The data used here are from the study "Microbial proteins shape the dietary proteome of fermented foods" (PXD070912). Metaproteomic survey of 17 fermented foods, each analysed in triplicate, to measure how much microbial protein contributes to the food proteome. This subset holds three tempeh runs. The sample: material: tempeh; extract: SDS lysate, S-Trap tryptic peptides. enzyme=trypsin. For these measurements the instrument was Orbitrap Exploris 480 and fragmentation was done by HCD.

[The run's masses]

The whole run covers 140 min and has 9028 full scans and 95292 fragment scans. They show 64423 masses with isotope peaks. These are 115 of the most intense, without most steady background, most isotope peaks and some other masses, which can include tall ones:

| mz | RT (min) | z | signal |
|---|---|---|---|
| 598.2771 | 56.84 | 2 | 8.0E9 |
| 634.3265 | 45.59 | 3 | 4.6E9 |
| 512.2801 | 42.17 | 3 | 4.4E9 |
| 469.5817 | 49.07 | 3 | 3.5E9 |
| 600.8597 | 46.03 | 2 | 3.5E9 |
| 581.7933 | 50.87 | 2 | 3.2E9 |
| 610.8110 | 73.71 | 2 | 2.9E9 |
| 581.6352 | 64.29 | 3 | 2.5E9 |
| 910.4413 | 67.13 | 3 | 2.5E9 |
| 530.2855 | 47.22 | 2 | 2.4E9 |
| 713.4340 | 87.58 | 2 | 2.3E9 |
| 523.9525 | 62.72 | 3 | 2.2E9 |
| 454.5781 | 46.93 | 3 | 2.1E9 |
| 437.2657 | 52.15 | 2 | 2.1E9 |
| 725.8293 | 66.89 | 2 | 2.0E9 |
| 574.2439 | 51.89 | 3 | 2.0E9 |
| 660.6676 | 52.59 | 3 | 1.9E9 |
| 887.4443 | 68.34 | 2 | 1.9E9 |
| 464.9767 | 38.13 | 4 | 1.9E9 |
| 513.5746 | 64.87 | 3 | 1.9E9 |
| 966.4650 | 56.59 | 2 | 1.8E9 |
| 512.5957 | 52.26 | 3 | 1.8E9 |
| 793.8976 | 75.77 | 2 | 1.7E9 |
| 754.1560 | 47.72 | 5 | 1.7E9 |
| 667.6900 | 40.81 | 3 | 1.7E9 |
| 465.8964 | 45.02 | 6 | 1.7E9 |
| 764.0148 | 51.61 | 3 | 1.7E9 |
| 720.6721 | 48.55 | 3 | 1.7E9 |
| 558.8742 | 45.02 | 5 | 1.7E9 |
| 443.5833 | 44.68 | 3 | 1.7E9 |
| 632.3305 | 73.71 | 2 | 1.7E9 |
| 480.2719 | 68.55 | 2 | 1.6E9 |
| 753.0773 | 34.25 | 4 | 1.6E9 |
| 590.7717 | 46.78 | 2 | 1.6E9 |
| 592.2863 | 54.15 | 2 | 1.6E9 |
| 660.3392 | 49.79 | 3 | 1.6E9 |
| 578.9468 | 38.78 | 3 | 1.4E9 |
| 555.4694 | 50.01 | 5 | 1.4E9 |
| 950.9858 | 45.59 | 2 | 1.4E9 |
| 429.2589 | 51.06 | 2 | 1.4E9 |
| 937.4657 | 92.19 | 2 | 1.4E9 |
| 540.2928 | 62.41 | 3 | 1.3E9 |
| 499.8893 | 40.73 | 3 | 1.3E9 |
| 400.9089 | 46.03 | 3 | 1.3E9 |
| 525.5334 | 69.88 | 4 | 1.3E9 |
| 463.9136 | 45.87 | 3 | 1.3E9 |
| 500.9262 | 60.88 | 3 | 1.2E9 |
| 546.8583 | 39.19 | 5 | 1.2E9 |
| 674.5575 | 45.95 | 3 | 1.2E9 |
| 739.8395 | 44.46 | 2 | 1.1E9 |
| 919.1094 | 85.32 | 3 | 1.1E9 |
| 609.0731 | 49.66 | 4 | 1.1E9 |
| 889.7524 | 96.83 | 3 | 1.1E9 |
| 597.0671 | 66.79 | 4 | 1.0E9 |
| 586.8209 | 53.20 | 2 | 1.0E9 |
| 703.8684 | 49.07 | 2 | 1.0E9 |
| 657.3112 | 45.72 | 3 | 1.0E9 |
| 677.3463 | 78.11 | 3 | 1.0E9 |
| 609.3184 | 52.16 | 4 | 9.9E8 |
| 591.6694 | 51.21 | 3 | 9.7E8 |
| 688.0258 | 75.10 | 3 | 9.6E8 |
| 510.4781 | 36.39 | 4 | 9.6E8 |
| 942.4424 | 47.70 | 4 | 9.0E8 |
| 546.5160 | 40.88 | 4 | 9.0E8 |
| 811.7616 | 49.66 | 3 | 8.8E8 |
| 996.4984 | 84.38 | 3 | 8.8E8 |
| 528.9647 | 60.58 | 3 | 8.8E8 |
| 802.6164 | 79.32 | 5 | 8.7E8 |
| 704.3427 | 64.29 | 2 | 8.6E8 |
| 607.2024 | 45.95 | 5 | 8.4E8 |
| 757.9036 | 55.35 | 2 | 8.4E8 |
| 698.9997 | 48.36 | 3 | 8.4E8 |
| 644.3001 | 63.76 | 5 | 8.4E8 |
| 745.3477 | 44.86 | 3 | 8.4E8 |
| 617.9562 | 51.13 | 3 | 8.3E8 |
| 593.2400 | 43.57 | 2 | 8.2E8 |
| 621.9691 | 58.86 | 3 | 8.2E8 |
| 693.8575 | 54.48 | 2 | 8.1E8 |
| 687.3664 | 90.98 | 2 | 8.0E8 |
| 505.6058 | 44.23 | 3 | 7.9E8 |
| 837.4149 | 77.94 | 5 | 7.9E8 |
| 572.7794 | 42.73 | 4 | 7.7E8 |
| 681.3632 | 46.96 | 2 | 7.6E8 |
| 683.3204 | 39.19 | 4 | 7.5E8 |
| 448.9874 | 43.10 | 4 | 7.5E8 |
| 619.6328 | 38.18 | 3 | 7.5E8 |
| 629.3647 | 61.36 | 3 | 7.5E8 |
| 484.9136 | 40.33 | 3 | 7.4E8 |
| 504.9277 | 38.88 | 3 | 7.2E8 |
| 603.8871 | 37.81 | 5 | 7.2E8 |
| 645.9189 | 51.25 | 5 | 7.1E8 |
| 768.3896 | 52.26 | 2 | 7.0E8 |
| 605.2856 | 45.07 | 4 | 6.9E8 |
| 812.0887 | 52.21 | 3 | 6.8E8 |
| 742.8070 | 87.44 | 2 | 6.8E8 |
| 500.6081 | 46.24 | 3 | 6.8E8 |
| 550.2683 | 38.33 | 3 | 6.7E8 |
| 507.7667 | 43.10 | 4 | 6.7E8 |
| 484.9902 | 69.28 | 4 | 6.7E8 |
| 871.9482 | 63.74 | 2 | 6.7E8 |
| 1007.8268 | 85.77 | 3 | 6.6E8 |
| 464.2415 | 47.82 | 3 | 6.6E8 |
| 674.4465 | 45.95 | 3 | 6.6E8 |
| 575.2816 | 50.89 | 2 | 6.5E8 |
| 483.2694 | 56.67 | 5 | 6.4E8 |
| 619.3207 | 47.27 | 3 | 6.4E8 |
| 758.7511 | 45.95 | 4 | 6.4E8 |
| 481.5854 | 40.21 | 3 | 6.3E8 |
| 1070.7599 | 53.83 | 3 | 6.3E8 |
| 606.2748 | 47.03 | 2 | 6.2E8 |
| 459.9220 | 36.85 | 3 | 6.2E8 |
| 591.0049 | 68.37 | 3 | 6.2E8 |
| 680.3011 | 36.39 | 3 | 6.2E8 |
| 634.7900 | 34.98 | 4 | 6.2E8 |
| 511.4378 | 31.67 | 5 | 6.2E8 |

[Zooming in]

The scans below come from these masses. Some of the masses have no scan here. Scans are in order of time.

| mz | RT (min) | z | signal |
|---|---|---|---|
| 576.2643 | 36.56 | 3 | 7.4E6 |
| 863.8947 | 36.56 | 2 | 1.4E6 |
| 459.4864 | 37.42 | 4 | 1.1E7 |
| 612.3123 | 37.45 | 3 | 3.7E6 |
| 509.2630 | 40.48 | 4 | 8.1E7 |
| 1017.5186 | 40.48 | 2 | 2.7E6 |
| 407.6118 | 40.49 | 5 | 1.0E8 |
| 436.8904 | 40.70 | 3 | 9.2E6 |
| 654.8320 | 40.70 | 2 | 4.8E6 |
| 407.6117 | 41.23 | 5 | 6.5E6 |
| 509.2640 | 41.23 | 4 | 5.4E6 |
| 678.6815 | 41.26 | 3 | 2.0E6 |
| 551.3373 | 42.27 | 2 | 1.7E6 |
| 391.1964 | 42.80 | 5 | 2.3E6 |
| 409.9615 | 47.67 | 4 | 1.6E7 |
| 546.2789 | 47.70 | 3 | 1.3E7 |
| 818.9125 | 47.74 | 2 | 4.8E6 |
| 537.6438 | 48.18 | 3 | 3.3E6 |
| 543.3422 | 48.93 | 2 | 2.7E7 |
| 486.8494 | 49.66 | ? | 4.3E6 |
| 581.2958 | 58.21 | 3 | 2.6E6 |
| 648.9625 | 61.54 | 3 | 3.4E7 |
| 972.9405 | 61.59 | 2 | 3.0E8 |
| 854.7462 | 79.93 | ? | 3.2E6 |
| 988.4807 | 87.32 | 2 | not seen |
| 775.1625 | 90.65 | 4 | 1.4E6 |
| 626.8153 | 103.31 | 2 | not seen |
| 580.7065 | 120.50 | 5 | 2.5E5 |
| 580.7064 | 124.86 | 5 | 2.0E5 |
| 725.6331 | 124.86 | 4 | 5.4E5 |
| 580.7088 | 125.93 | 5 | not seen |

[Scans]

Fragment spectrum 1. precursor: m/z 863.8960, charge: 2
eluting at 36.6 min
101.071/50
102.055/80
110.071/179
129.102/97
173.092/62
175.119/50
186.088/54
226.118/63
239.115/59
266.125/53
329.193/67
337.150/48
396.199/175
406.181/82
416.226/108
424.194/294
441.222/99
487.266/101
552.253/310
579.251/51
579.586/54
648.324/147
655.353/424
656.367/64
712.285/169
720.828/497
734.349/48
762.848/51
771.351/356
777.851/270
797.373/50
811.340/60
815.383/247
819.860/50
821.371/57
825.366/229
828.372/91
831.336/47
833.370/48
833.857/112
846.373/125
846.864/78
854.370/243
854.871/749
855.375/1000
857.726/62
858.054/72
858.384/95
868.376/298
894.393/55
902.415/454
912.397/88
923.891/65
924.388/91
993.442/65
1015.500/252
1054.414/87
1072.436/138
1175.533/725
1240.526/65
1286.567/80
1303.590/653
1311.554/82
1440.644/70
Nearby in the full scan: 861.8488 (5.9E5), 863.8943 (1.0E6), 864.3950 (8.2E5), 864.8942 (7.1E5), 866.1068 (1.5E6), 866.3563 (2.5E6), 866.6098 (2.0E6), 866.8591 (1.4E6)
Matched peaks: y2 at 173.092 | y3 at 329.193 | y4 at 416.226 | y5 at 487.266 | y7 at 655.353 | y8 at 815.383 | y9 at 902.415 | y10 at 1015.500 | y11 at 1175.533 | y12 at 1303.590 | y13 at 1440.644 | y13^2 at 720.828 | y14^2 at 771.351 | y15^2 at 828.372 | b2 at 186.088 | b4 at 424.194 | b5 at 552.253 | b6 at 712.285 | b7 at 825.366 | b8 at 912.397 | b9 at 1072.436 | b11 at 1240.526 | b12 at 1311.554 | b14^2 at 777.851 | y8-18 at 797.373 | y12-17 at 1286.567 | y15-17^2 at 819.860 | b4-18 at 406.181 | b8-18 at 894.393 | b9-18 at 1054.414 | a4 at 396.199 | prec-17^2 at 855.375 | internal-TH at 239.115 | internal-HQ at 266.125 | immonium Q at 101.071 | immonium H at 110.071
Proposed sequence: ANTHQC(cam)LSC(cam)PAASRPG
Probability correct: 0.99

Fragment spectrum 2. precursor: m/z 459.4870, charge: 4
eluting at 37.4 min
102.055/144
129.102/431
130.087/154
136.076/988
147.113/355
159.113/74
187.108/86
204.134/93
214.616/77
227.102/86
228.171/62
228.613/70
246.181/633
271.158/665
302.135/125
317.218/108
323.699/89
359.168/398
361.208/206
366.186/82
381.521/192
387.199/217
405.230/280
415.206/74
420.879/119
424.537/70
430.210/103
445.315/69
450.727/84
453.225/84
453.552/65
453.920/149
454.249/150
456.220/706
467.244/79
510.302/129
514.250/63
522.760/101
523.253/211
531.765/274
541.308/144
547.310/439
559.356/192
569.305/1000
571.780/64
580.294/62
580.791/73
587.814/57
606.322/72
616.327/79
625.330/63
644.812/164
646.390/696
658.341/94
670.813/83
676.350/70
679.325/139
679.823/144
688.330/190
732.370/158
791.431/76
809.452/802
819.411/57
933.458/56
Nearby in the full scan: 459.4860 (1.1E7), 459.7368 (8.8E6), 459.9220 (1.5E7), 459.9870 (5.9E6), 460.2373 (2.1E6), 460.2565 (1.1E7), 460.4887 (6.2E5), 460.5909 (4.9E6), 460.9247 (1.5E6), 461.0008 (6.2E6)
Matched peaks: y1 at 147.113 | y2 at 246.181 | y3 at 361.208 | y5 at 547.310 | y6 at 676.350 | b7^2 at 467.244 | b8^2 at 531.765 | b9^2 at 580.294 | b10^2 at 644.812 | b10^3 at 430.210 | b11^2 at 688.330 | y1-18 at 129.102 | y1-17 at 130.087 | y2-18 at 228.171 | y6-18 at 658.341 | b8-18^2 at 522.760 | b8-17^2 at 523.253 | b9-17^2 at 571.780 | b11-18^2 at 679.325 | internal-SVD at 302.135 | immonium E at 102.055 | b9^2 isotope at 580.791 | b11-18^2 isotope at 679.823
Proposed sequence: KREEFKDEPESVDVK
Probability correct: 0.99
Likely also present: SRDPIYSNKLGK/3 at m/z 459.92, with y2 at 204.134 | y3 at 317.218 | b3 at 359.168 | y4 at 445.315 | b4 at 456.220 | y5 at 559.356 | b5 at 569.305 | y6 at 646.390 | b6 at 732.370 | y7 at 809.452

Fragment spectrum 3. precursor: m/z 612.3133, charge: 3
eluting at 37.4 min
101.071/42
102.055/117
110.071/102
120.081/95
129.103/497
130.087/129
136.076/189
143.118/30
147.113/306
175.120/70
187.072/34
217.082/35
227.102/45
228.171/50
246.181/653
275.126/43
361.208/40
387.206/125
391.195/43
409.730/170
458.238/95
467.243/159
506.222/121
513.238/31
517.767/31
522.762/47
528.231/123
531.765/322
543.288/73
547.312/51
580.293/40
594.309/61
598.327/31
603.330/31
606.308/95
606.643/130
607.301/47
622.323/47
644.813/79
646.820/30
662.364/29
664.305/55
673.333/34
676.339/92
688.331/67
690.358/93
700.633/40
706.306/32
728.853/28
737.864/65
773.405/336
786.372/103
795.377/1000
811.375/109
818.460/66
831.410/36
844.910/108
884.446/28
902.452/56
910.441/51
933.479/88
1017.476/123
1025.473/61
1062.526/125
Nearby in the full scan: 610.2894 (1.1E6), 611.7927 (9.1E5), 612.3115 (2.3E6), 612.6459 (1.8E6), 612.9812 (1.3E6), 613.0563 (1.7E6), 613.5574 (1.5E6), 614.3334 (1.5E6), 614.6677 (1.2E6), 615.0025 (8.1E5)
The same neutral mass as scan 2, at another charge and at about the same time. Recurring here: scan 2's b8^2, b9^2, b10^2, b11^2, y1, y2, y3 and y5.
Matched peaks: y1 at 147.113 | y2 at 246.181 | y3 at 361.208 | y5 at 547.312 | y7 at 773.405 | y7^2 at 387.206 | y8 at 902.452 | y9 at 1017.476 | y11^2 at 646.820 | b4 at 543.288 | b5 at 690.358 | b6 at 818.460 | b6^2 at 409.730 | b7 at 933.479 | b7^2 at 467.243 | b8 at 1062.526 | b8^2 at 531.765 | b9^2 at 580.293 | b10^2 at 644.813 | b11^2 at 688.331 | b12^2 at 737.864 | b13^2 at 795.377 | b14^2 at 844.910 | y1-18 at 129.103 | y1-17 at 130.087 | y2-18 at 228.171 | y8-18 at 884.446 | b5-17 at 673.333 | b7-18^2 at 458.238 | b8-18^2 at 522.762 | b12-18^2 at 728.853 | b13-18^2 at 786.372 | a5 at 662.364 | prec-18^3 at 606.308 | prec-17^3 at 606.643 | internal-ES at 217.082 | internal-EP at 227.102 | internal-PESVD at 528.231 | immonium E at 102.055 | immonium F at 120.081
Proposed sequence: KREEFKDEPESVDVK
Probability correct: 0.99

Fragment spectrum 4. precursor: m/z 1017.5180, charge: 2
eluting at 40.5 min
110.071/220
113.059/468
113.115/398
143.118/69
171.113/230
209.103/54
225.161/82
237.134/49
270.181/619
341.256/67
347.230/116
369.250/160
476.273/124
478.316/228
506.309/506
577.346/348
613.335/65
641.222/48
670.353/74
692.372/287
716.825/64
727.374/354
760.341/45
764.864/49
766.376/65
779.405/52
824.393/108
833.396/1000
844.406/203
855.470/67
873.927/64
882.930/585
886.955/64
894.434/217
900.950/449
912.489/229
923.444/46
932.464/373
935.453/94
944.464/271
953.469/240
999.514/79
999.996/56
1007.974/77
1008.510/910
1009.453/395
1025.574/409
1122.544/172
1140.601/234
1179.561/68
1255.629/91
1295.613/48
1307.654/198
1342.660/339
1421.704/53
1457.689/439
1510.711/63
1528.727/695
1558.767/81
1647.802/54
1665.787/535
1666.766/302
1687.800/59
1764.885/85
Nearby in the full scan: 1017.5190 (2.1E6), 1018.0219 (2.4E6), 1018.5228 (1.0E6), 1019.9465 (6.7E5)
Matched peaks: y3 at 347.230 | y4 at 476.273 | y5 at 613.335 | y6 at 670.353 | y7 at 727.374 | y8 at 855.470 | y9 at 912.489 | y10 at 1025.574 | y11 at 1140.601 | y12 at 1255.629 | y13 at 1342.660 | y14 at 1457.689 | y15 at 1528.727 | y15^2 at 764.864 | y16 at 1665.787 | y16^2 at 833.396 | y17^2 at 882.930 | y18^2 at 932.464 | b2 at 171.113 | b3 at 270.181 | b4 at 369.250 | b5 at 506.309 | b6 at 577.346 | b7 at 692.372 | b8 at 779.405 | b9 at 894.434 | b10 at 1009.453 | b11 at 1122.544 | b12 at 1179.561 | b13 at 1307.654 | b15 at 1421.704 | b16 at 1558.767 | b17 at 1687.800 | b17^2 at 844.406 | b18^2 at 900.950 | b19^2 at 944.464 | y15-18 at 1510.711 | y16-18^2 at 824.393 | y17-18^2 at 873.927 | b19-18^2 at 935.453 | a2 at 143.118 | a4 at 341.256 | a5 at 478.316 | prec-18^2 at 1008.510 | internal-HA at 209.103 | internal-VH at 237.134 | immonium H at 110.071
Proposed sequence: AVVVHADSDDLGKGGHELSK
Probability correct: 0.99

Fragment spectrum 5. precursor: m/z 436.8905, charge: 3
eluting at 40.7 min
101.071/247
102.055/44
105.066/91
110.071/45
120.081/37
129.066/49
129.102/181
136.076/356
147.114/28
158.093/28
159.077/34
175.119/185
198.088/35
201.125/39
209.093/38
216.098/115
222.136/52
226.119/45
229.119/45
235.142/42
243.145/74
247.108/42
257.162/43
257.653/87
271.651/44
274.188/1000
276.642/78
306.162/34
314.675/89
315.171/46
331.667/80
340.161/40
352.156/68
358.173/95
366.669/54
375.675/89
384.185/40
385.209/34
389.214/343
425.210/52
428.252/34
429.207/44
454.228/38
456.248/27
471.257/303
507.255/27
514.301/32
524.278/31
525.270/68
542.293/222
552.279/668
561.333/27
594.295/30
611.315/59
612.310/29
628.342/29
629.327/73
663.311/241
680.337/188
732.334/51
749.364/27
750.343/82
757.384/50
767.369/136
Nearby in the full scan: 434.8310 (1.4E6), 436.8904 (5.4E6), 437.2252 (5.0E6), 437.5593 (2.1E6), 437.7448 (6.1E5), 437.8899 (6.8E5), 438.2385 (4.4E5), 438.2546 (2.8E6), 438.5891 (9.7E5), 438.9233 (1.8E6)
Matched peaks: y1 at 175.119 | y2 at 274.188 | y3 at 389.214 | y4 at 552.279 | y4^2 at 276.642 | y5 at 680.337 | y6 at 767.369 | y6^2 at 384.185 | b2 at 243.145 | b3 at 358.173 | b4 at 471.257 | b5 at 542.293 | b5^2 at 271.651 | b6 at 629.327 | b7 at 757.384 | y1-17 at 158.093 | y2-17 at 257.162 | y5-17 at 663.311 | y5-18^2 at 331.667 | y6-18 at 749.364 | y6-17 at 750.343 | y6-17^2 at 375.675 | b2-17 at 226.119 | b3-18 at 340.161 | b4-17 at 454.228 | b5-18 at 524.278 | b5-17 at 525.270 | b6-18 at 611.315 | b6-18^2 at 306.162 | a5 at 514.301 | internal-AS at 159.077 | internal-SQ-18 at 198.088 | internal-DL-28 at 201.125 | internal-SQ at 216.098 | internal-DL at 229.119 | internal-KDLA at 428.252 | immonium Q at 101.071 | immonium Y at 136.076
Proposed sequence: NKDLASQYDVR
Probability correct: 0.99

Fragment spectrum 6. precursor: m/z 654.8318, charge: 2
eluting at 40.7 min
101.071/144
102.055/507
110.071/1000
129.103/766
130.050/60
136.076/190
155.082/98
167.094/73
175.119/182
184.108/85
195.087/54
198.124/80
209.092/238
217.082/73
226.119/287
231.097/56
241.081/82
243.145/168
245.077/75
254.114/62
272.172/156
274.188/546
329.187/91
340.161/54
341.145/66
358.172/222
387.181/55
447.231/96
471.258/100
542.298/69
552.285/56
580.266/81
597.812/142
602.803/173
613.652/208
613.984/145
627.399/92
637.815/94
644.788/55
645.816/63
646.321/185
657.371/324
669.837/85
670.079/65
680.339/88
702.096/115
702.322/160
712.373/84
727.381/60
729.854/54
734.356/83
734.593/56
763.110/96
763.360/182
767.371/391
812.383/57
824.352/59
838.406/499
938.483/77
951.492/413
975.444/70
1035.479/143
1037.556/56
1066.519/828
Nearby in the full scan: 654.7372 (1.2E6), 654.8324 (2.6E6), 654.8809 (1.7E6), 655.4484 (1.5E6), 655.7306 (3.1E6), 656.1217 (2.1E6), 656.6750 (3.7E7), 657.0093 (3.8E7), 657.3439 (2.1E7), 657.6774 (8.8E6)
The same neutral mass as scan 5, in a different charge state and at about the same time. Recurring here: scan 5's b3, b4, b5, y1, y2, y4, y5 and y6.
Matched peaks: y1 at 175.119 | y2 at 274.188 | y4 at 552.285 | y5 at 680.339 | y6 at 767.371 | y7 at 838.406 | y8 at 951.492 | y9 at 1066.519 | y10^2 at 597.812 | b2 at 243.145 | b3 at 358.172 | b4 at 471.258 | b5 at 542.298 | b9 at 1035.479 | b2-17 at 226.119 | b3-18 at 340.161 | b3-17 at 341.145 | prec-17^2 at 646.321 | immonium Q at 101.071 | immonium Y at 136.076
Proposed sequence: NKDLASQYDVR
Probability correct: 0.99

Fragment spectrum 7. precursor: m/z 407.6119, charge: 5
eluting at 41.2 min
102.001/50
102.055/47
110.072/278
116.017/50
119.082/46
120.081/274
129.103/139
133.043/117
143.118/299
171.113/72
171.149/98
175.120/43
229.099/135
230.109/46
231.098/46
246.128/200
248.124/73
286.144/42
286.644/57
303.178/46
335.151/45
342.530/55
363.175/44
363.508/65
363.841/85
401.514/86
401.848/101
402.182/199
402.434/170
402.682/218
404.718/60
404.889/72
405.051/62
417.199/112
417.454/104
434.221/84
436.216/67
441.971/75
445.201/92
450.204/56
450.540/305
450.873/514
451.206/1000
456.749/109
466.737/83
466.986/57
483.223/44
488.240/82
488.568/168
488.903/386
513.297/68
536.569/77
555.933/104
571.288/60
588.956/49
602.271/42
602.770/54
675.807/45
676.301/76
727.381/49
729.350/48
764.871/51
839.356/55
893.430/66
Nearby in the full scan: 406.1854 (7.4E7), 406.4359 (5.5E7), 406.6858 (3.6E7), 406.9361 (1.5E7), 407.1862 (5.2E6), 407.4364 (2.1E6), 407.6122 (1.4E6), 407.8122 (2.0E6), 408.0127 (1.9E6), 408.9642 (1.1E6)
The same neutral mass as scan 4, at another charge. Shared peaks include scan 4's b2, y7 and y15^2.
Matched peaks: y7 at 727.381 | y9^2 at 456.749 | y10^2 at 513.297 | y10^3 at 342.530 | y14^2 at 729.350 | y15^2 at 764.871 | y16^3 at 555.933 | y17^3 at 588.956 | b2 at 171.113 | y1-18 at 129.103 | a2 at 143.118 | immonium E at 102.055 | immonium H at 110.072
Proposed sequence: AVVVHADSDDLGKGGHELSK
Probability correct: 0.90

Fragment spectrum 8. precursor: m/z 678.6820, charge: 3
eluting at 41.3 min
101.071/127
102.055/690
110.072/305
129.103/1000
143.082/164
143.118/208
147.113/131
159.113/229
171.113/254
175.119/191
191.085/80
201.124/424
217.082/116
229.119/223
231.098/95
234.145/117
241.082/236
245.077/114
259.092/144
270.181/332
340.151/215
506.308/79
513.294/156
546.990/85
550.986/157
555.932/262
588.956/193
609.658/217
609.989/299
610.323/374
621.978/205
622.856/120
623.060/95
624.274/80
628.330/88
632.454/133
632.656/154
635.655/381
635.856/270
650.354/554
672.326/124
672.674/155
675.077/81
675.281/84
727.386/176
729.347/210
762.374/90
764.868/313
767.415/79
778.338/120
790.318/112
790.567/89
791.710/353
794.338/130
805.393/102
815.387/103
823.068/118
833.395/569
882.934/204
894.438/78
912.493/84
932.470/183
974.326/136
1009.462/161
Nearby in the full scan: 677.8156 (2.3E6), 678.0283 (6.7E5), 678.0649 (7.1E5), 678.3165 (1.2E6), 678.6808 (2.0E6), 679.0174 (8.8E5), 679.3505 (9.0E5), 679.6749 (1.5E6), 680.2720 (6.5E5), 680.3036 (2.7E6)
The same neutral mass as scan 7, in a different charge state and at about the same time. The peaks in common include that scan's b2, y7, y10^2, y14^2, y15^2 and y17^3.
Matched peaks: y1 at 147.113 | y2 at 234.145 | y7 at 727.386 | y9 at 912.493 | y10^2 at 513.294 | y14^2 at 729.347 | y15^2 at 764.868 | y16^2 at 833.395 | y17^2 at 882.934 | y17^3 at 588.956 | y18^2 at 932.470 | y18^3 at 621.978 | b2 at 171.113 | b3 at 270.181 | b5 at 506.308 | b9 at 894.438 | b10 at 1009.462 | y1-18 at 129.103 | a2 at 143.118 | prec-18^3 at 672.674 | immonium E at 102.055 | immonium H at 110.072
Proposed sequence: AVVVHADSDDLGKGGHELSK
Probability correct: 0.99

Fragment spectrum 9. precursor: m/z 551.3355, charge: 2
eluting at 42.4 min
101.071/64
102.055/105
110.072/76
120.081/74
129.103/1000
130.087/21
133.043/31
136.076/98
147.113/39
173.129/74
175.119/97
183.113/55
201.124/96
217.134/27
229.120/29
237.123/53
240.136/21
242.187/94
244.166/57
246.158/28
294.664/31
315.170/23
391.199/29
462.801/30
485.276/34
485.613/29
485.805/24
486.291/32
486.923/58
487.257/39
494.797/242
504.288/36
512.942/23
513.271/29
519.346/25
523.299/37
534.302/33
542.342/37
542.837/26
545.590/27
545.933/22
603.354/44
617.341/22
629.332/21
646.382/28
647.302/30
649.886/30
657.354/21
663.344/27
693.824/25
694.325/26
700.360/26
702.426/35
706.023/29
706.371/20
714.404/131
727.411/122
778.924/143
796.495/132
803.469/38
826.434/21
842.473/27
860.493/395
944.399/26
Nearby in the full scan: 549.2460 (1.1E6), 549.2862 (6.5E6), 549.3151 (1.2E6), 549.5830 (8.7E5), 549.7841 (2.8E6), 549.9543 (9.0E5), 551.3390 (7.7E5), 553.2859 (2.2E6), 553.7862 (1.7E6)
Matched peaks: y1 at 147.113 | y2 at 244.166 | y3 at 391.199 | y4 at 504.288 | y5 at 603.354 | y6 at 702.426 | y7 at 803.469 | y8 at 860.493 | y9^2 at 494.797 | b2 at 242.187 | y1-18 at 129.103 | y1-17 at 130.087 | y4-17 at 487.257 | y8-64 at 796.495 | y8-18 at 842.473 | y9-64^2 at 462.801
Proposed sequence: IKGTVVLM(ox)PK
Probability correct: 0.90

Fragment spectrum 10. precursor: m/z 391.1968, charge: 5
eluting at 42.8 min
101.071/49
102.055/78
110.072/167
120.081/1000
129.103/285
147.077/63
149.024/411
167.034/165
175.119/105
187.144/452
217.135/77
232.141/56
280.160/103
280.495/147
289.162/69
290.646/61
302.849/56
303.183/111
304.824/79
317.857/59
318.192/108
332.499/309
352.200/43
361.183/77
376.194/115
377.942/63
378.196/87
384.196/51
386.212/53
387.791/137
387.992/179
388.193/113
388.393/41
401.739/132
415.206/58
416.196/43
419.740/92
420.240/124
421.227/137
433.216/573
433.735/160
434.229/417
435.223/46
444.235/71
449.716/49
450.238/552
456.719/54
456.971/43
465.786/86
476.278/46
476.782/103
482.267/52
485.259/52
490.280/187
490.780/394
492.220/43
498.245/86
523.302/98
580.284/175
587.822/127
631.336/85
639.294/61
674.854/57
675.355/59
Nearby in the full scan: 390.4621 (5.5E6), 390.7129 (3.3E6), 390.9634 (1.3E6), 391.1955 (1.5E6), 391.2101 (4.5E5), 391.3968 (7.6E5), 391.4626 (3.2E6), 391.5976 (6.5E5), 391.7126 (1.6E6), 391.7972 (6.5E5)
Matched peaks: y1 at 175.119 | y2 at 232.141 | y3 at 361.183 | y4 at 492.220 | y5 at 639.294 | y6^2 at 384.196 | y7^2 at 449.716 | y8^2 at 498.245 | y8^3 at 332.499 | prec-17^5 at 387.791 | immonium E at 102.055 | immonium H at 110.072 | immonium F at 120.081 | prec-17^5 isotope at 387.992 | prec-17^5 2nd isotope at 388.193 | prec-17^5 3rd isotope at 388.393
Proposed sequence: KDAEFKTHPMKFMEGR
Probability correct: 0.99

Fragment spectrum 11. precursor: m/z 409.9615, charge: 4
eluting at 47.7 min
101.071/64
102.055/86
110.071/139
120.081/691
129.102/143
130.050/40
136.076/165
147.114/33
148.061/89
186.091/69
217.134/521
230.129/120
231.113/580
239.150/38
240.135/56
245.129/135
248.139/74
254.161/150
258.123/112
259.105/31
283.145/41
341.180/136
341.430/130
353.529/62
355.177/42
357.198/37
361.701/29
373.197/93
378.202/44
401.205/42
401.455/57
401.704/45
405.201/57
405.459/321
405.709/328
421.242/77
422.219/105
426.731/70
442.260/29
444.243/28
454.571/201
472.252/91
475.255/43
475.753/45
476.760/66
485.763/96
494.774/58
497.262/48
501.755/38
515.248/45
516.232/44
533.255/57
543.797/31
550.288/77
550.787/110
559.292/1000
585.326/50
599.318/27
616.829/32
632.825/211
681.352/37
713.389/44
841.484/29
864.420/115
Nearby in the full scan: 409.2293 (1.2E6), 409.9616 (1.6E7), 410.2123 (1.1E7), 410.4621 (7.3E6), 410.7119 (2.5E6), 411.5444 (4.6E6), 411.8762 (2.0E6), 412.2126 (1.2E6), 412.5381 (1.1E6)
Matched peaks: y1 at 148.061 | y3 at 405.201 | y4 at 533.255 | y7 at 864.420 | y9^2 at 559.292 | y9^3 at 373.197 | y10^2 at 632.825 | y10^3 at 422.219 | y11^2 at 681.352 | y11^3 at 454.571 | y11^4 at 341.180 | b12^3 at 497.262 | y1-18 at 130.050 | y4-18 at 515.248 | y4-17 at 516.232 | y8-18^2 at 501.755 | y9-18^2 at 550.288 | b2-18 at 258.123 | b2-17 at 259.105 | b3-18 at 355.177 | b6-18^2 at 378.202 | b7-18^2 at 426.731 | b8-18^2 at 475.255 | b8-17^2 at 475.753 | a1 at 101.071 | a2 at 248.139 | prec-18^4 at 405.459 | prec-17^4 at 405.709 | internal-FP-28 at 217.134 | internal-FP at 245.129 | internal-PR at 254.161 | internal-PRPPH at 585.326 | internal-PRPPHQ at 713.389 | immonium E at 102.055 | immonium H at 110.071 | immonium F at 120.081 | y11^4 isotope at 341.430
Proposed sequence: QFPFPRPPHQKEE
Probability correct: 0.99

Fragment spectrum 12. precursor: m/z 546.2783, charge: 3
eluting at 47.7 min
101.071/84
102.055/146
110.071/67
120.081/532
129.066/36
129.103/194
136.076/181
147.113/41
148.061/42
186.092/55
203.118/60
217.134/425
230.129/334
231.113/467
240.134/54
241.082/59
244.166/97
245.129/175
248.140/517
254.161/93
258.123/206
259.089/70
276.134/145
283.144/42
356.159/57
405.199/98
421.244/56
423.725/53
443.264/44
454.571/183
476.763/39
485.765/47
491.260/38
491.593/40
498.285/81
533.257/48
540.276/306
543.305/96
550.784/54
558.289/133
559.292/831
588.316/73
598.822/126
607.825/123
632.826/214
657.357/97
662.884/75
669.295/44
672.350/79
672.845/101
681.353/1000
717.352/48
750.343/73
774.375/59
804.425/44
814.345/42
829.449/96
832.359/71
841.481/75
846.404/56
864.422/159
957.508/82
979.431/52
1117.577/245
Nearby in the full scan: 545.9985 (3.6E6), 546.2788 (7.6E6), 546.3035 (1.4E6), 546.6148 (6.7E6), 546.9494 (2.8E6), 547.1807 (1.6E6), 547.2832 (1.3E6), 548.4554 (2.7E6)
Same neutral mass as scan 11, at another charge and at about the same time. Shared peaks include scan 11's y1, y3, y4, y7, y9^2, y10^2, y11^2 and y11^3.
Matched peaks: y1 at 148.061 | y3 at 405.199 | y4 at 533.257 | y7 at 864.422 | y9 at 1117.577 | y9^2 at 559.292 | y10^2 at 632.826 | y11^2 at 681.353 | y11^3 at 454.571 | b2 at 276.134 | y6-17 at 750.343 | y7-18 at 846.404 | y9-17^2 at 550.784 | y11-17^2 at 672.845 | b2-18 at 258.123 | b3-17 at 356.159 | b11-17^2 at 672.350 | a1 at 101.071 | a2 at 248.140 | prec-18^3 at 540.276 | internal-FP-28 at 217.134 | internal-FP at 245.129 | internal-PR at 254.161 | internal-PFPR at 498.285 | immonium E at 102.055 | immonium H at 110.071 | immonium F at 120.081
Proposed sequence: QFPFPRPPHQKEE
Probability correct: 0.99

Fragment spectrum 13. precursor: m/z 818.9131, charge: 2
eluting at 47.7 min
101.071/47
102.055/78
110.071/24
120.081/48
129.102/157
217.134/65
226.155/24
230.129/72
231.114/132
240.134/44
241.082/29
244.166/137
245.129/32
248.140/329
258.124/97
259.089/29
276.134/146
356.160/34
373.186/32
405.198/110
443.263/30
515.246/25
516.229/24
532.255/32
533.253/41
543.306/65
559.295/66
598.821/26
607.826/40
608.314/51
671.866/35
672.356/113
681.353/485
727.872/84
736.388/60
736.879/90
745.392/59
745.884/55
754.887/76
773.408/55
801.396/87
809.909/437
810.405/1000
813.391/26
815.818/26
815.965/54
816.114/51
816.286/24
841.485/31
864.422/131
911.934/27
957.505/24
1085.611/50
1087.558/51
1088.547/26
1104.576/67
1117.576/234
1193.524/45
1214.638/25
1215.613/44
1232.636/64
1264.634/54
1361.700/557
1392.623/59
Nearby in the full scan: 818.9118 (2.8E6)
Same neutral mass as scan 12, at another charge and at about the same time. The peaks in common include scan 12's b2, y3, y4, y7, y9, y9^2 and y11^2.
Matched peaks: y3 at 405.198 | y4 at 533.253 | y7 at 864.422 | y9 at 1117.576 | y9^2 at 559.295 | y10 at 1264.634 | y11 at 1361.700 | y11^2 at 681.353 | y12^2 at 754.887 | b2 at 276.134 | b3 at 373.186 | b6 at 773.408 | b9 at 1104.576 | b10 at 1232.636 | b12^2 at 745.392 | y4-18 at 515.246 | y4-17 at 516.229 | y12-18^2 at 745.884 | b2-18 at 258.124 | b3-17 at 356.160 | b9-17 at 1087.558 | b10-17 at 1215.613 | b10-17^2 at 608.314 | b11-18^2 at 671.866 | b11-17^2 at 672.356 | b12-18^2 at 736.388 | b12-17^2 at 736.879 | a1 at 101.071 | a2 at 248.140 | prec-18^2 at 809.909 | prec-17^2 at 810.405 | internal-FP-28 at 217.134 | internal-FP at 245.129 | immonium E at 102.055 | immonium H at 110.071 | immonium F at 120.081
Proposed sequence: QFPFPRPPHQKEE
Probability correct: 0.99

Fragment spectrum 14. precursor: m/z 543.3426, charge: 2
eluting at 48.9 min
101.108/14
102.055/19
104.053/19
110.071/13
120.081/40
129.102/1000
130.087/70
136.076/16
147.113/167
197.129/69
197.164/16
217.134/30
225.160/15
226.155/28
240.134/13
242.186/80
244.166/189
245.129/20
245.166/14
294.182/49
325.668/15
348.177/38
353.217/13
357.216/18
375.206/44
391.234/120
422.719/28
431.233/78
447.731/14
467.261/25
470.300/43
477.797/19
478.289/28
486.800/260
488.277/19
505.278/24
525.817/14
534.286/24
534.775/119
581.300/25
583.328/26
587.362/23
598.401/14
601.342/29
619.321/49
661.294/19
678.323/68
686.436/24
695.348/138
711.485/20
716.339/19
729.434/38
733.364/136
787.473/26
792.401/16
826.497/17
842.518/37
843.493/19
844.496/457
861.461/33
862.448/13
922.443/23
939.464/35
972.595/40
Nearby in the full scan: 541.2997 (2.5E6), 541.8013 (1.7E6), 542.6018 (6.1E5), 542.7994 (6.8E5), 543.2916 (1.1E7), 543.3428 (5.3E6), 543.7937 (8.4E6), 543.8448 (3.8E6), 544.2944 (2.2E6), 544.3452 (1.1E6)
Against scan 9, this peptide measures about 15.99 Da lighter. The peaks in common include scan 9's b2, y1 and y2. Shifted by that mass: scan 9's y3 to 375.206, y5 to 587.362, y6 to 686.436, y7 to 787.473, y8 to 844.496.
Matched peaks: y1 at 147.113 | y2 at 244.166 | y3 at 375.206 | y5 at 587.362 | y5^2 at 294.182 | y6 at 686.436 | y7 at 787.473 | y8 at 844.496 | y9 at 972.595 | y9^2 at 486.800 | b2 at 242.186 | b7 at 711.485 | b8 at 842.518 | y1-18 at 129.102 | y1-17 at 130.087 | y2-18 at 226.155 | y9-18^2 at 477.797 | y9-17^2 at 478.289 | b2-17 at 225.160 | internal-GTVV at 357.216 | immonium K at 101.108 | immonium M at 104.053
Proposed sequence: IKGTVVLMPK
Probability correct: 0.99

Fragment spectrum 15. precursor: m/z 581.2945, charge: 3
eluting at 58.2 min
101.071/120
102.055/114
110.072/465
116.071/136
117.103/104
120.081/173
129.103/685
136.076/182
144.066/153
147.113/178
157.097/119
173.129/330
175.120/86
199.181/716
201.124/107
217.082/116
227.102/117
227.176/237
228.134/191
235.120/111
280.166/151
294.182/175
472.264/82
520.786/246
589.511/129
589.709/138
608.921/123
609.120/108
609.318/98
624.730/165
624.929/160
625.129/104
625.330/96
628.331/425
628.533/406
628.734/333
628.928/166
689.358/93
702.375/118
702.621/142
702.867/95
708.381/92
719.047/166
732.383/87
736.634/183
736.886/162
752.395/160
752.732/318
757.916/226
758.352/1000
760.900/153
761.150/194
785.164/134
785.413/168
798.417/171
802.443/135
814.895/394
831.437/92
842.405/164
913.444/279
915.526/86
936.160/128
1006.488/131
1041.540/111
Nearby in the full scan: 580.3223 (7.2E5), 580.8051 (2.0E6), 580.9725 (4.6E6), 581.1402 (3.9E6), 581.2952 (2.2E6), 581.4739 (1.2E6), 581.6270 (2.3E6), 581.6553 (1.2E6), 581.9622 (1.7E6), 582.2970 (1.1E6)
Matched peaks: y1 at 147.113 | y2 at 294.182 | y7 at 842.405 | y8 at 913.444 | y9 at 1041.540 | y13^2 at 758.352 | y14^2 at 814.895 | b2 at 227.176 | y1-18 at 129.103 | a2 at 199.181 | immonium E at 102.055 | immonium F at 120.081 | immonium Y at 136.076
Proposed sequence: ILSEEEKAAENAYFK
Probability correct: 0.99

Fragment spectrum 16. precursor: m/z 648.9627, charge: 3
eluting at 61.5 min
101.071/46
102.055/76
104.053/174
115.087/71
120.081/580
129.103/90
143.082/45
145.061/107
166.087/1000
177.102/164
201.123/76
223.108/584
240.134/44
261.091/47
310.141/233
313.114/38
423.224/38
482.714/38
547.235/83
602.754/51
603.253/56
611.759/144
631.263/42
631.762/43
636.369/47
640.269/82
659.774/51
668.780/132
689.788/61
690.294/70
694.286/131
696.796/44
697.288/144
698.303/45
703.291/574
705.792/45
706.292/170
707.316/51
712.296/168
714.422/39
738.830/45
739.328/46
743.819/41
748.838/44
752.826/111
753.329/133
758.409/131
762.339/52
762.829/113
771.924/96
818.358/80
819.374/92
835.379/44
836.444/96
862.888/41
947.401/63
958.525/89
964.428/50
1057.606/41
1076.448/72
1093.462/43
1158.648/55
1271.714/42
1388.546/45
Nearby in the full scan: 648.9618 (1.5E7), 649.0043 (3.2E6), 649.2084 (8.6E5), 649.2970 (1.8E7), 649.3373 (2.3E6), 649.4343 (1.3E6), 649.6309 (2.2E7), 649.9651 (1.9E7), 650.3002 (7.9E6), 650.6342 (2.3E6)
Matched peaks: y1 at 166.087 | y2 at 223.108 | y3 at 310.141 | y4 at 423.224 | b6 at 707.316 | b7 at 835.379 | b8 at 964.428 | b8^2 at 482.714 | b9 at 1093.462 | b9^2 at 547.235 | b10^2 at 611.759 | b11^2 at 640.269 | b12^2 at 668.780 | b13^2 at 712.296 | b6-17 at 690.294 | b8-17 at 947.401 | b9-17 at 1076.448 | b10-18^2 at 602.754 | b10-17^2 at 603.253 | b11-18^2 at 631.263 | b11-17^2 at 631.762 | b12-18^2 at 659.774 | b13-18^2 at 703.291 | b14-18^2 at 752.826 | a1 at 101.071 | internal-GS at 145.061 | internal-LS at 201.123 | immonium E at 102.055 | immonium F at 120.081 | b14-18^2 isotope at 753.329
Proposed sequence: QGQHQQQEEEGGSVLSGF
Probability correct: 0.99

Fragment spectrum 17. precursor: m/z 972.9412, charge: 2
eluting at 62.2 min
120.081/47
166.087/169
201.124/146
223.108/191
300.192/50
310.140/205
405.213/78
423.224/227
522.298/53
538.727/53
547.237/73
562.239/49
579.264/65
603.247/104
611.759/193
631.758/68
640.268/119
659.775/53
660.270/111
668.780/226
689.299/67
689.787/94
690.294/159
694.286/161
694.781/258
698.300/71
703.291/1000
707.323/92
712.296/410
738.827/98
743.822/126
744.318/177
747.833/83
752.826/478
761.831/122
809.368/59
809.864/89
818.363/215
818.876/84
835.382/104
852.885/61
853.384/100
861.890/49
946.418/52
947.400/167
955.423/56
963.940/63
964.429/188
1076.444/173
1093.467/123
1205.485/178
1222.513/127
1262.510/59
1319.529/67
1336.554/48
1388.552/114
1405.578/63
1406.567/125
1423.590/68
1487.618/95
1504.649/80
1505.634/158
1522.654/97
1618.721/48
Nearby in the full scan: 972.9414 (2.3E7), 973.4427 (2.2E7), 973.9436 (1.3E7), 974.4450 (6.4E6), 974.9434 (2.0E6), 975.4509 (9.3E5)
Same neutral mass as scan 16, in a different charge state. Shared peaks include scan 16's b10^2, b11^2, b12^2, b13^2, y1, y2, y3 and y4.
Matched peaks: y1 at 166.087 | y2 at 223.108 | y3 at 310.140 | y4 at 423.224 | y5 at 522.298 | b5 at 579.264 | b6 at 707.323 | b7 at 835.382 | b8 at 964.429 | b9 at 1093.467 | b9^2 at 547.237 | b10 at 1222.513 | b10^2 at 611.759 | b11^2 at 640.268 | b12 at 1336.554 | b12^2 at 668.780 | b13 at 1423.590 | b13^2 at 712.296 | b14 at 1522.654 | b14^2 at 761.831 | b16^2 at 861.890 | y4-18 at 405.213 | b5-17 at 562.239 | b6-17 at 690.294 | b8-18 at 946.418 | b8-17 at 947.400 | b9-17 at 1076.444 | b9-17^2 at 538.727 | b10-17 at 1205.485 | b10-17^2 at 603.247 | b11-17 at 1262.510 | b11-17^2 at 631.758 | b12-17 at 1319.529 | b12-18^2 at 659.775 | b12-17^2 at 660.270 | b13-18 at 1405.578 | b13-17 at 1406.567 | b13-18^2 at 703.291 | b14-18 at 1504.649 | b14-17 at 1505.634 | b14-18^2 at 752.826 | b15-17 at 1618.721 | b15-18^2 at 809.368 | b15-17^2 at 809.864 | b16-18^2 at 852.885 | prec-18^2 at 963.940 | internal-LS at 201.124 | internal-SVL at 300.192 | immonium F at 120.081 | b16-18^2 isotope at 853.384
Proposed sequence: QGQHQQQEEEGGSVLSGF
Probability correct: 0.99

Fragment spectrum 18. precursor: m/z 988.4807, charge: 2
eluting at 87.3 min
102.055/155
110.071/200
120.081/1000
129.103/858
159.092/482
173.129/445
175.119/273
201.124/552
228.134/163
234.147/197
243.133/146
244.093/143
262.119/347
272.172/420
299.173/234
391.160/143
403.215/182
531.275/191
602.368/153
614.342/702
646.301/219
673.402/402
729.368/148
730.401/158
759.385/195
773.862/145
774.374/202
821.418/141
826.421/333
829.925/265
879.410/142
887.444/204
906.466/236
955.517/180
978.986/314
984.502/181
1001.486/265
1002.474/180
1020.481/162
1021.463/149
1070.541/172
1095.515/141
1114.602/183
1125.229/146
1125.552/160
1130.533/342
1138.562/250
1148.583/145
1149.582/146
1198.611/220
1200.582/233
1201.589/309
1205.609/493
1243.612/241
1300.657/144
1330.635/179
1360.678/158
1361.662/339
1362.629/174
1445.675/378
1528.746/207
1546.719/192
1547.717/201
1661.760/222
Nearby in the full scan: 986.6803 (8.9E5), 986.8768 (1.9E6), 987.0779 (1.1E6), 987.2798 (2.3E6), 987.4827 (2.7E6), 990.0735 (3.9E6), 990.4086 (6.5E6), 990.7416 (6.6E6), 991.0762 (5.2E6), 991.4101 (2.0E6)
Matched peaks: none made
Proposed sequence: no confident match

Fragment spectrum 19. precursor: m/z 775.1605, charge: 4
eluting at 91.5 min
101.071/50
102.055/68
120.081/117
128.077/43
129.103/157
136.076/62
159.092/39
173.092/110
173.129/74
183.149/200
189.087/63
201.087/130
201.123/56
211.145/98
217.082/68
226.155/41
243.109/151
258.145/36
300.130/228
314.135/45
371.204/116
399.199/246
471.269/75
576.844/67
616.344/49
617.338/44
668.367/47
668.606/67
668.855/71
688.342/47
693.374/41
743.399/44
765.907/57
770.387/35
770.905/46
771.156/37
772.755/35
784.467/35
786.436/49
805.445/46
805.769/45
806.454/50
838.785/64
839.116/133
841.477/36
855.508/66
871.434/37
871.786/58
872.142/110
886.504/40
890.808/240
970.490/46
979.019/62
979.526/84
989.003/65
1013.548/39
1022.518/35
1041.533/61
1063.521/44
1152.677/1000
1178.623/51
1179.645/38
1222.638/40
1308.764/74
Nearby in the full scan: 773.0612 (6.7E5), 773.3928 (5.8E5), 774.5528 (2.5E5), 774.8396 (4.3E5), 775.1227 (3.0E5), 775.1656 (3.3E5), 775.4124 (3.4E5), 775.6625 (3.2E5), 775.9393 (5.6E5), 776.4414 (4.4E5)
Matched peaks: y14^2 at 786.436 | y18^2 at 979.526 | b2 at 173.092 | b10 at 970.490 | b11 at 1041.533 | y1-18 at 129.103 | y2-17 at 258.145 | prec-17^4 at 770.905 | immonium Q at 101.071 | immonium E at 102.055 | prec-17^4 isotope at 771.156
Proposed sequence: ATEGGREVLGAVGETVVEIGEN(deam)MVKKPAQK
Probability correct: 0.40
Alternative assignments: ATEGGREVLGAVGETVVEIGENMVKKPAQ(deam)K (0.15)

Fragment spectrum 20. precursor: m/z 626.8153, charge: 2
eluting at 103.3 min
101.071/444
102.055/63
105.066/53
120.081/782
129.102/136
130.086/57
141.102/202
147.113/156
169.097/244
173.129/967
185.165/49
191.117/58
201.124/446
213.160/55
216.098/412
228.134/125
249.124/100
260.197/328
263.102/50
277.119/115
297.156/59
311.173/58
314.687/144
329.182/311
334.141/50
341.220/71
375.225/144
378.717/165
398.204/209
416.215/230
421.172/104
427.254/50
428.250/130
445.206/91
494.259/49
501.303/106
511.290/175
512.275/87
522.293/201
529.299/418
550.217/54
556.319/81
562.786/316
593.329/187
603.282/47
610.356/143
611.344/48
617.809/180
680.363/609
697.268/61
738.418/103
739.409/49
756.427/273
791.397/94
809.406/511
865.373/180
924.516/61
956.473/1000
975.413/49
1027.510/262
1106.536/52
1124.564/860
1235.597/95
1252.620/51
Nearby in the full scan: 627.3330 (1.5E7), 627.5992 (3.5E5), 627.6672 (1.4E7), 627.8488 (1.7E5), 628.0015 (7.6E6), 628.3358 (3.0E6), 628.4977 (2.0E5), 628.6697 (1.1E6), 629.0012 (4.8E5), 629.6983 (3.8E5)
Matched peaks: y1 at 147.113 | y2 at 260.197 | y3 at 375.225 | y4 at 522.293 | y5 at 593.329 | y6 at 680.363 | y7 at 809.406 | y8 at 956.473 | y9 at 1027.510 | y10 at 1124.564 | y10^2 at 562.786 | b3 at 297.156 | y1-18 at 129.102 | y1-17 at 130.086 | y7-18 at 791.397 | b9-18 at 975.413 | a1 at 101.071 | prec-18^2 at 617.809 | prec at 1252.620 | internal-PA-28 at 141.102 | internal-PA at 169.097 | internal-FE-28 at 249.124 | internal-FD at 263.102 | internal-FE at 277.119 | internal-AFD at 334.141 | internal-SAFD at 421.172 | internal-PAFE at 445.206 | internal-PAFESA at 603.282 | immonium E at 102.055 | immonium F at 120.081
Proposed sequence: QPAFESAFDLK
Probability correct: 0.99

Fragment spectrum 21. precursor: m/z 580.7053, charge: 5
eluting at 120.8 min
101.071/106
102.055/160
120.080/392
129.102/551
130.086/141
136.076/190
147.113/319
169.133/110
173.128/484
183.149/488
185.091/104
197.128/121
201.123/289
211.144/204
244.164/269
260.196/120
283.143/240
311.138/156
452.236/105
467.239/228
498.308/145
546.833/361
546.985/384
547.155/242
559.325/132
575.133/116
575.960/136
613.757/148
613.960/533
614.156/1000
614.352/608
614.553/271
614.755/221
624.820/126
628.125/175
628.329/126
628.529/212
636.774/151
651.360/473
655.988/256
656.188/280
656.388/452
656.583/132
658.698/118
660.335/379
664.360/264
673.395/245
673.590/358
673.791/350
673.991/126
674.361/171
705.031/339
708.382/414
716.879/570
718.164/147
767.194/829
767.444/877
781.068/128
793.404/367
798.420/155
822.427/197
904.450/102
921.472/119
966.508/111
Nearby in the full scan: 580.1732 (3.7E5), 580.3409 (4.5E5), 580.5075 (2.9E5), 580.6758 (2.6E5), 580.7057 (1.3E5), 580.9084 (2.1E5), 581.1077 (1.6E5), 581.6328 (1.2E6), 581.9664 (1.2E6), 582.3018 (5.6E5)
Matched peaks: y1 at 147.113 | y2 at 244.164 | y5 at 559.325 | y6 at 674.361 | b4 at 498.308 | b18^3 at 705.031 | b20^3 at 781.068 | y1-18 at 129.102 | y1-17 at 130.086 | immonium E at 102.055 | immonium F at 120.080
Proposed sequence: LRIDPELEKEIGAKFEEDLDAMLPK
Probability correct: 0.90
Likely also present: RFYLAGNQEQEFLK/3 at m/z 581.63, with y2 at 260.196 | b3 at 467.239 | b5 at 651.360 | b6 at 708.382 | y6 at 793.404 | b7 at 822.427 | y7 at 921.472

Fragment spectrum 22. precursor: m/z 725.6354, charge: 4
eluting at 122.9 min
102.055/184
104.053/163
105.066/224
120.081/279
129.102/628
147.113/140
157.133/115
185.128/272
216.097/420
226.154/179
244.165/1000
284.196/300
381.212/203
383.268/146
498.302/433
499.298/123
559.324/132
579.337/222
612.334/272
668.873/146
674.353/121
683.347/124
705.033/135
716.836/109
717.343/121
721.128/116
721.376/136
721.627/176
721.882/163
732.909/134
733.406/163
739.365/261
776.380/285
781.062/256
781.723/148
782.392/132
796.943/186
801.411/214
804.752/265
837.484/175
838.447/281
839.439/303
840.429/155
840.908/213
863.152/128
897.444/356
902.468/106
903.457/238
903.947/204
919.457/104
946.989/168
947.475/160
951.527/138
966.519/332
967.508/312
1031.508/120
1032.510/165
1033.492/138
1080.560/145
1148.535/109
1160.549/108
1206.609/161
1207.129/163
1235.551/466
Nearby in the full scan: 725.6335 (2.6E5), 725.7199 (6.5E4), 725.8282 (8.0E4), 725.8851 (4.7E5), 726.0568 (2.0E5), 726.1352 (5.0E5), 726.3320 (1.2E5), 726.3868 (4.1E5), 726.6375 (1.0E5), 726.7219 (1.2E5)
The same neutral mass as scan 21, at another charge, but 2 min later. The peaks in common include that scan's b4, b18^3, b20^3, y1, y2, y5 and y6.
Matched peaks: y1 at 147.113 | y2 at 244.165 | y5 at 559.324 | y6 at 674.353 | y8 at 902.468 | y9 at 1031.508 | y10 at 1160.549 | y14^2 at 782.392 | y16^2 at 903.457 | y17^2 at 967.508 | y21^3 at 801.411 | b4 at 498.302 | b7 at 837.484 | b8 at 966.519 | b10^2 at 612.334 | b11^2 at 668.873 | b13^2 at 732.909 | b14^2 at 796.943 | b18^3 at 705.033 | b20^3 at 781.062 | b21^2 at 1206.609 | b21^3 at 804.752 | y1-18 at 129.102 | y2-18 at 226.154 | prec-18^4 at 721.128 | prec-17^4 at 721.376 | immonium E at 102.055 | immonium M at 104.053 | immonium F at 120.081 | prec-17^4 isotope at 721.627 | prec-17^4 2nd isotope at 721.882 | b13^2 isotope at 733.406
Proposed sequence: LRIDPELEKEIGAKFEEDLDAMLPK
Probability correct: 0.99

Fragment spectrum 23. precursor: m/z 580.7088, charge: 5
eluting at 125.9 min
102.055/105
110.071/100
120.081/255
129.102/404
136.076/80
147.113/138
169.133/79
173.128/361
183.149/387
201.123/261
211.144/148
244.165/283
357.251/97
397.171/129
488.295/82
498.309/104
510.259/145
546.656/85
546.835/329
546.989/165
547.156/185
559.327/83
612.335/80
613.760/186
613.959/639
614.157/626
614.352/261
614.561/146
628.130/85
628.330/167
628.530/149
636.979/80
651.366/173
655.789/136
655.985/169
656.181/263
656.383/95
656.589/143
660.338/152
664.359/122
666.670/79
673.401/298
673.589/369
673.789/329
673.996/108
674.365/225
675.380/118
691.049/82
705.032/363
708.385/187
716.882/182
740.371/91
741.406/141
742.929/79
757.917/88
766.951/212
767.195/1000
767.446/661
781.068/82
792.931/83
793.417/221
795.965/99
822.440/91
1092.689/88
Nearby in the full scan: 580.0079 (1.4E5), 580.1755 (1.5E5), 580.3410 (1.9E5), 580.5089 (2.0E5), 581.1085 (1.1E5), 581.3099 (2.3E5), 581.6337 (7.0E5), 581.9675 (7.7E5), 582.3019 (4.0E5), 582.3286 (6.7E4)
Same neutral mass as scan 22, at another charge, but 3 min later. Recurring here: scan 22's b4, b10^2, b18^3, b20^3, y1, y2, y5 and y6.
Matched peaks: y1 at 147.113 | y2 at 244.165 | y3 at 357.251 | y4 at 488.295 | y5 at 559.327 | y6 at 674.365 | b4 at 498.309 | b10^2 at 612.335 | b18^3 at 705.032 | b20^3 at 781.068 | y1-18 at 129.102 | immonium E at 102.055 | immonium F at 120.081
Proposed sequence: LRIDPELEKEIGAKFEEDLDAMLPK
Probability correct: 0.90

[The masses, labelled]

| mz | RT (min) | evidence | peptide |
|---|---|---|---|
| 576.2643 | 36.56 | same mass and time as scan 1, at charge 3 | ANTHQC(cam)LSC(cam)PAASRPG |
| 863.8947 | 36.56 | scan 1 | ANTHQC(cam)LSC(cam)PAASRPG |
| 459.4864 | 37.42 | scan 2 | KREEFKDEPESVDVK |
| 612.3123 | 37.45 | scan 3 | KREEFKDEPESVDVK |
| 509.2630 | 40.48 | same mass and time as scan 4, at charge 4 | AVVVHADSDDLGKGGHELSK |
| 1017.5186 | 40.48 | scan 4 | AVVVHADSDDLGKGGHELSK |
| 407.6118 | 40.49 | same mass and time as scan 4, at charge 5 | AVVVHADSDDLGKGGHELSK |
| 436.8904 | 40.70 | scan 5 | NKDLASQYDVR |
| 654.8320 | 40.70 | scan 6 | NKDLASQYDVR |
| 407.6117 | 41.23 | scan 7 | AVVVHADSDDLGKGGHELSK |
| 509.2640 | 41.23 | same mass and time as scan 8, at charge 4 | AVVVHADSDDLGKGGHELSK |
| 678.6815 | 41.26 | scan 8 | AVVVHADSDDLGKGGHELSK |
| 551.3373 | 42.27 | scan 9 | IKGTVVLM(ox)PK |
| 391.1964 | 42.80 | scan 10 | KDAEFKTHPMKFMEGR |
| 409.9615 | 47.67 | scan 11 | QFPFPRPPHQKEE |
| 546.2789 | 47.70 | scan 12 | QFPFPRPPHQKEE |
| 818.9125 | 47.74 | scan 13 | QFPFPRPPHQKEE |
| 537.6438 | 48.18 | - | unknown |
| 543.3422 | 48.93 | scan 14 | IKGTVVLMPK |
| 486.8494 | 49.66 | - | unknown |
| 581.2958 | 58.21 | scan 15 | ILSEEEKAAENAYFK |
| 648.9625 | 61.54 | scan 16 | QGQHQQQEEEGGSVLSGF |
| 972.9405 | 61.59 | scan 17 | QGQHQQQEEEGGSVLSGF |
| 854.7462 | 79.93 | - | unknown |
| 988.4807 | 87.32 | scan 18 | unknown |
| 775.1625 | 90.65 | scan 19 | ATEGGREVLGAVGETVVEIGEN(deam)MVKKPAQK (only a guess) |
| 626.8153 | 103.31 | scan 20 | QPAFESAFDLK |
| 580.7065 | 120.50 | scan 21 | LRIDPELEKEIGAKFEEDLDAMLPK |
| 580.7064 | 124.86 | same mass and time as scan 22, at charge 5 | LRIDPELEKEIGAKFEEDLDAMLPK |
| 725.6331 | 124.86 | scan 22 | LRIDPELEKEIGAKFEEDLDAMLPK |
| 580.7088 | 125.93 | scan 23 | LRIDPELEKEIGAKFEEDLDAMLPK |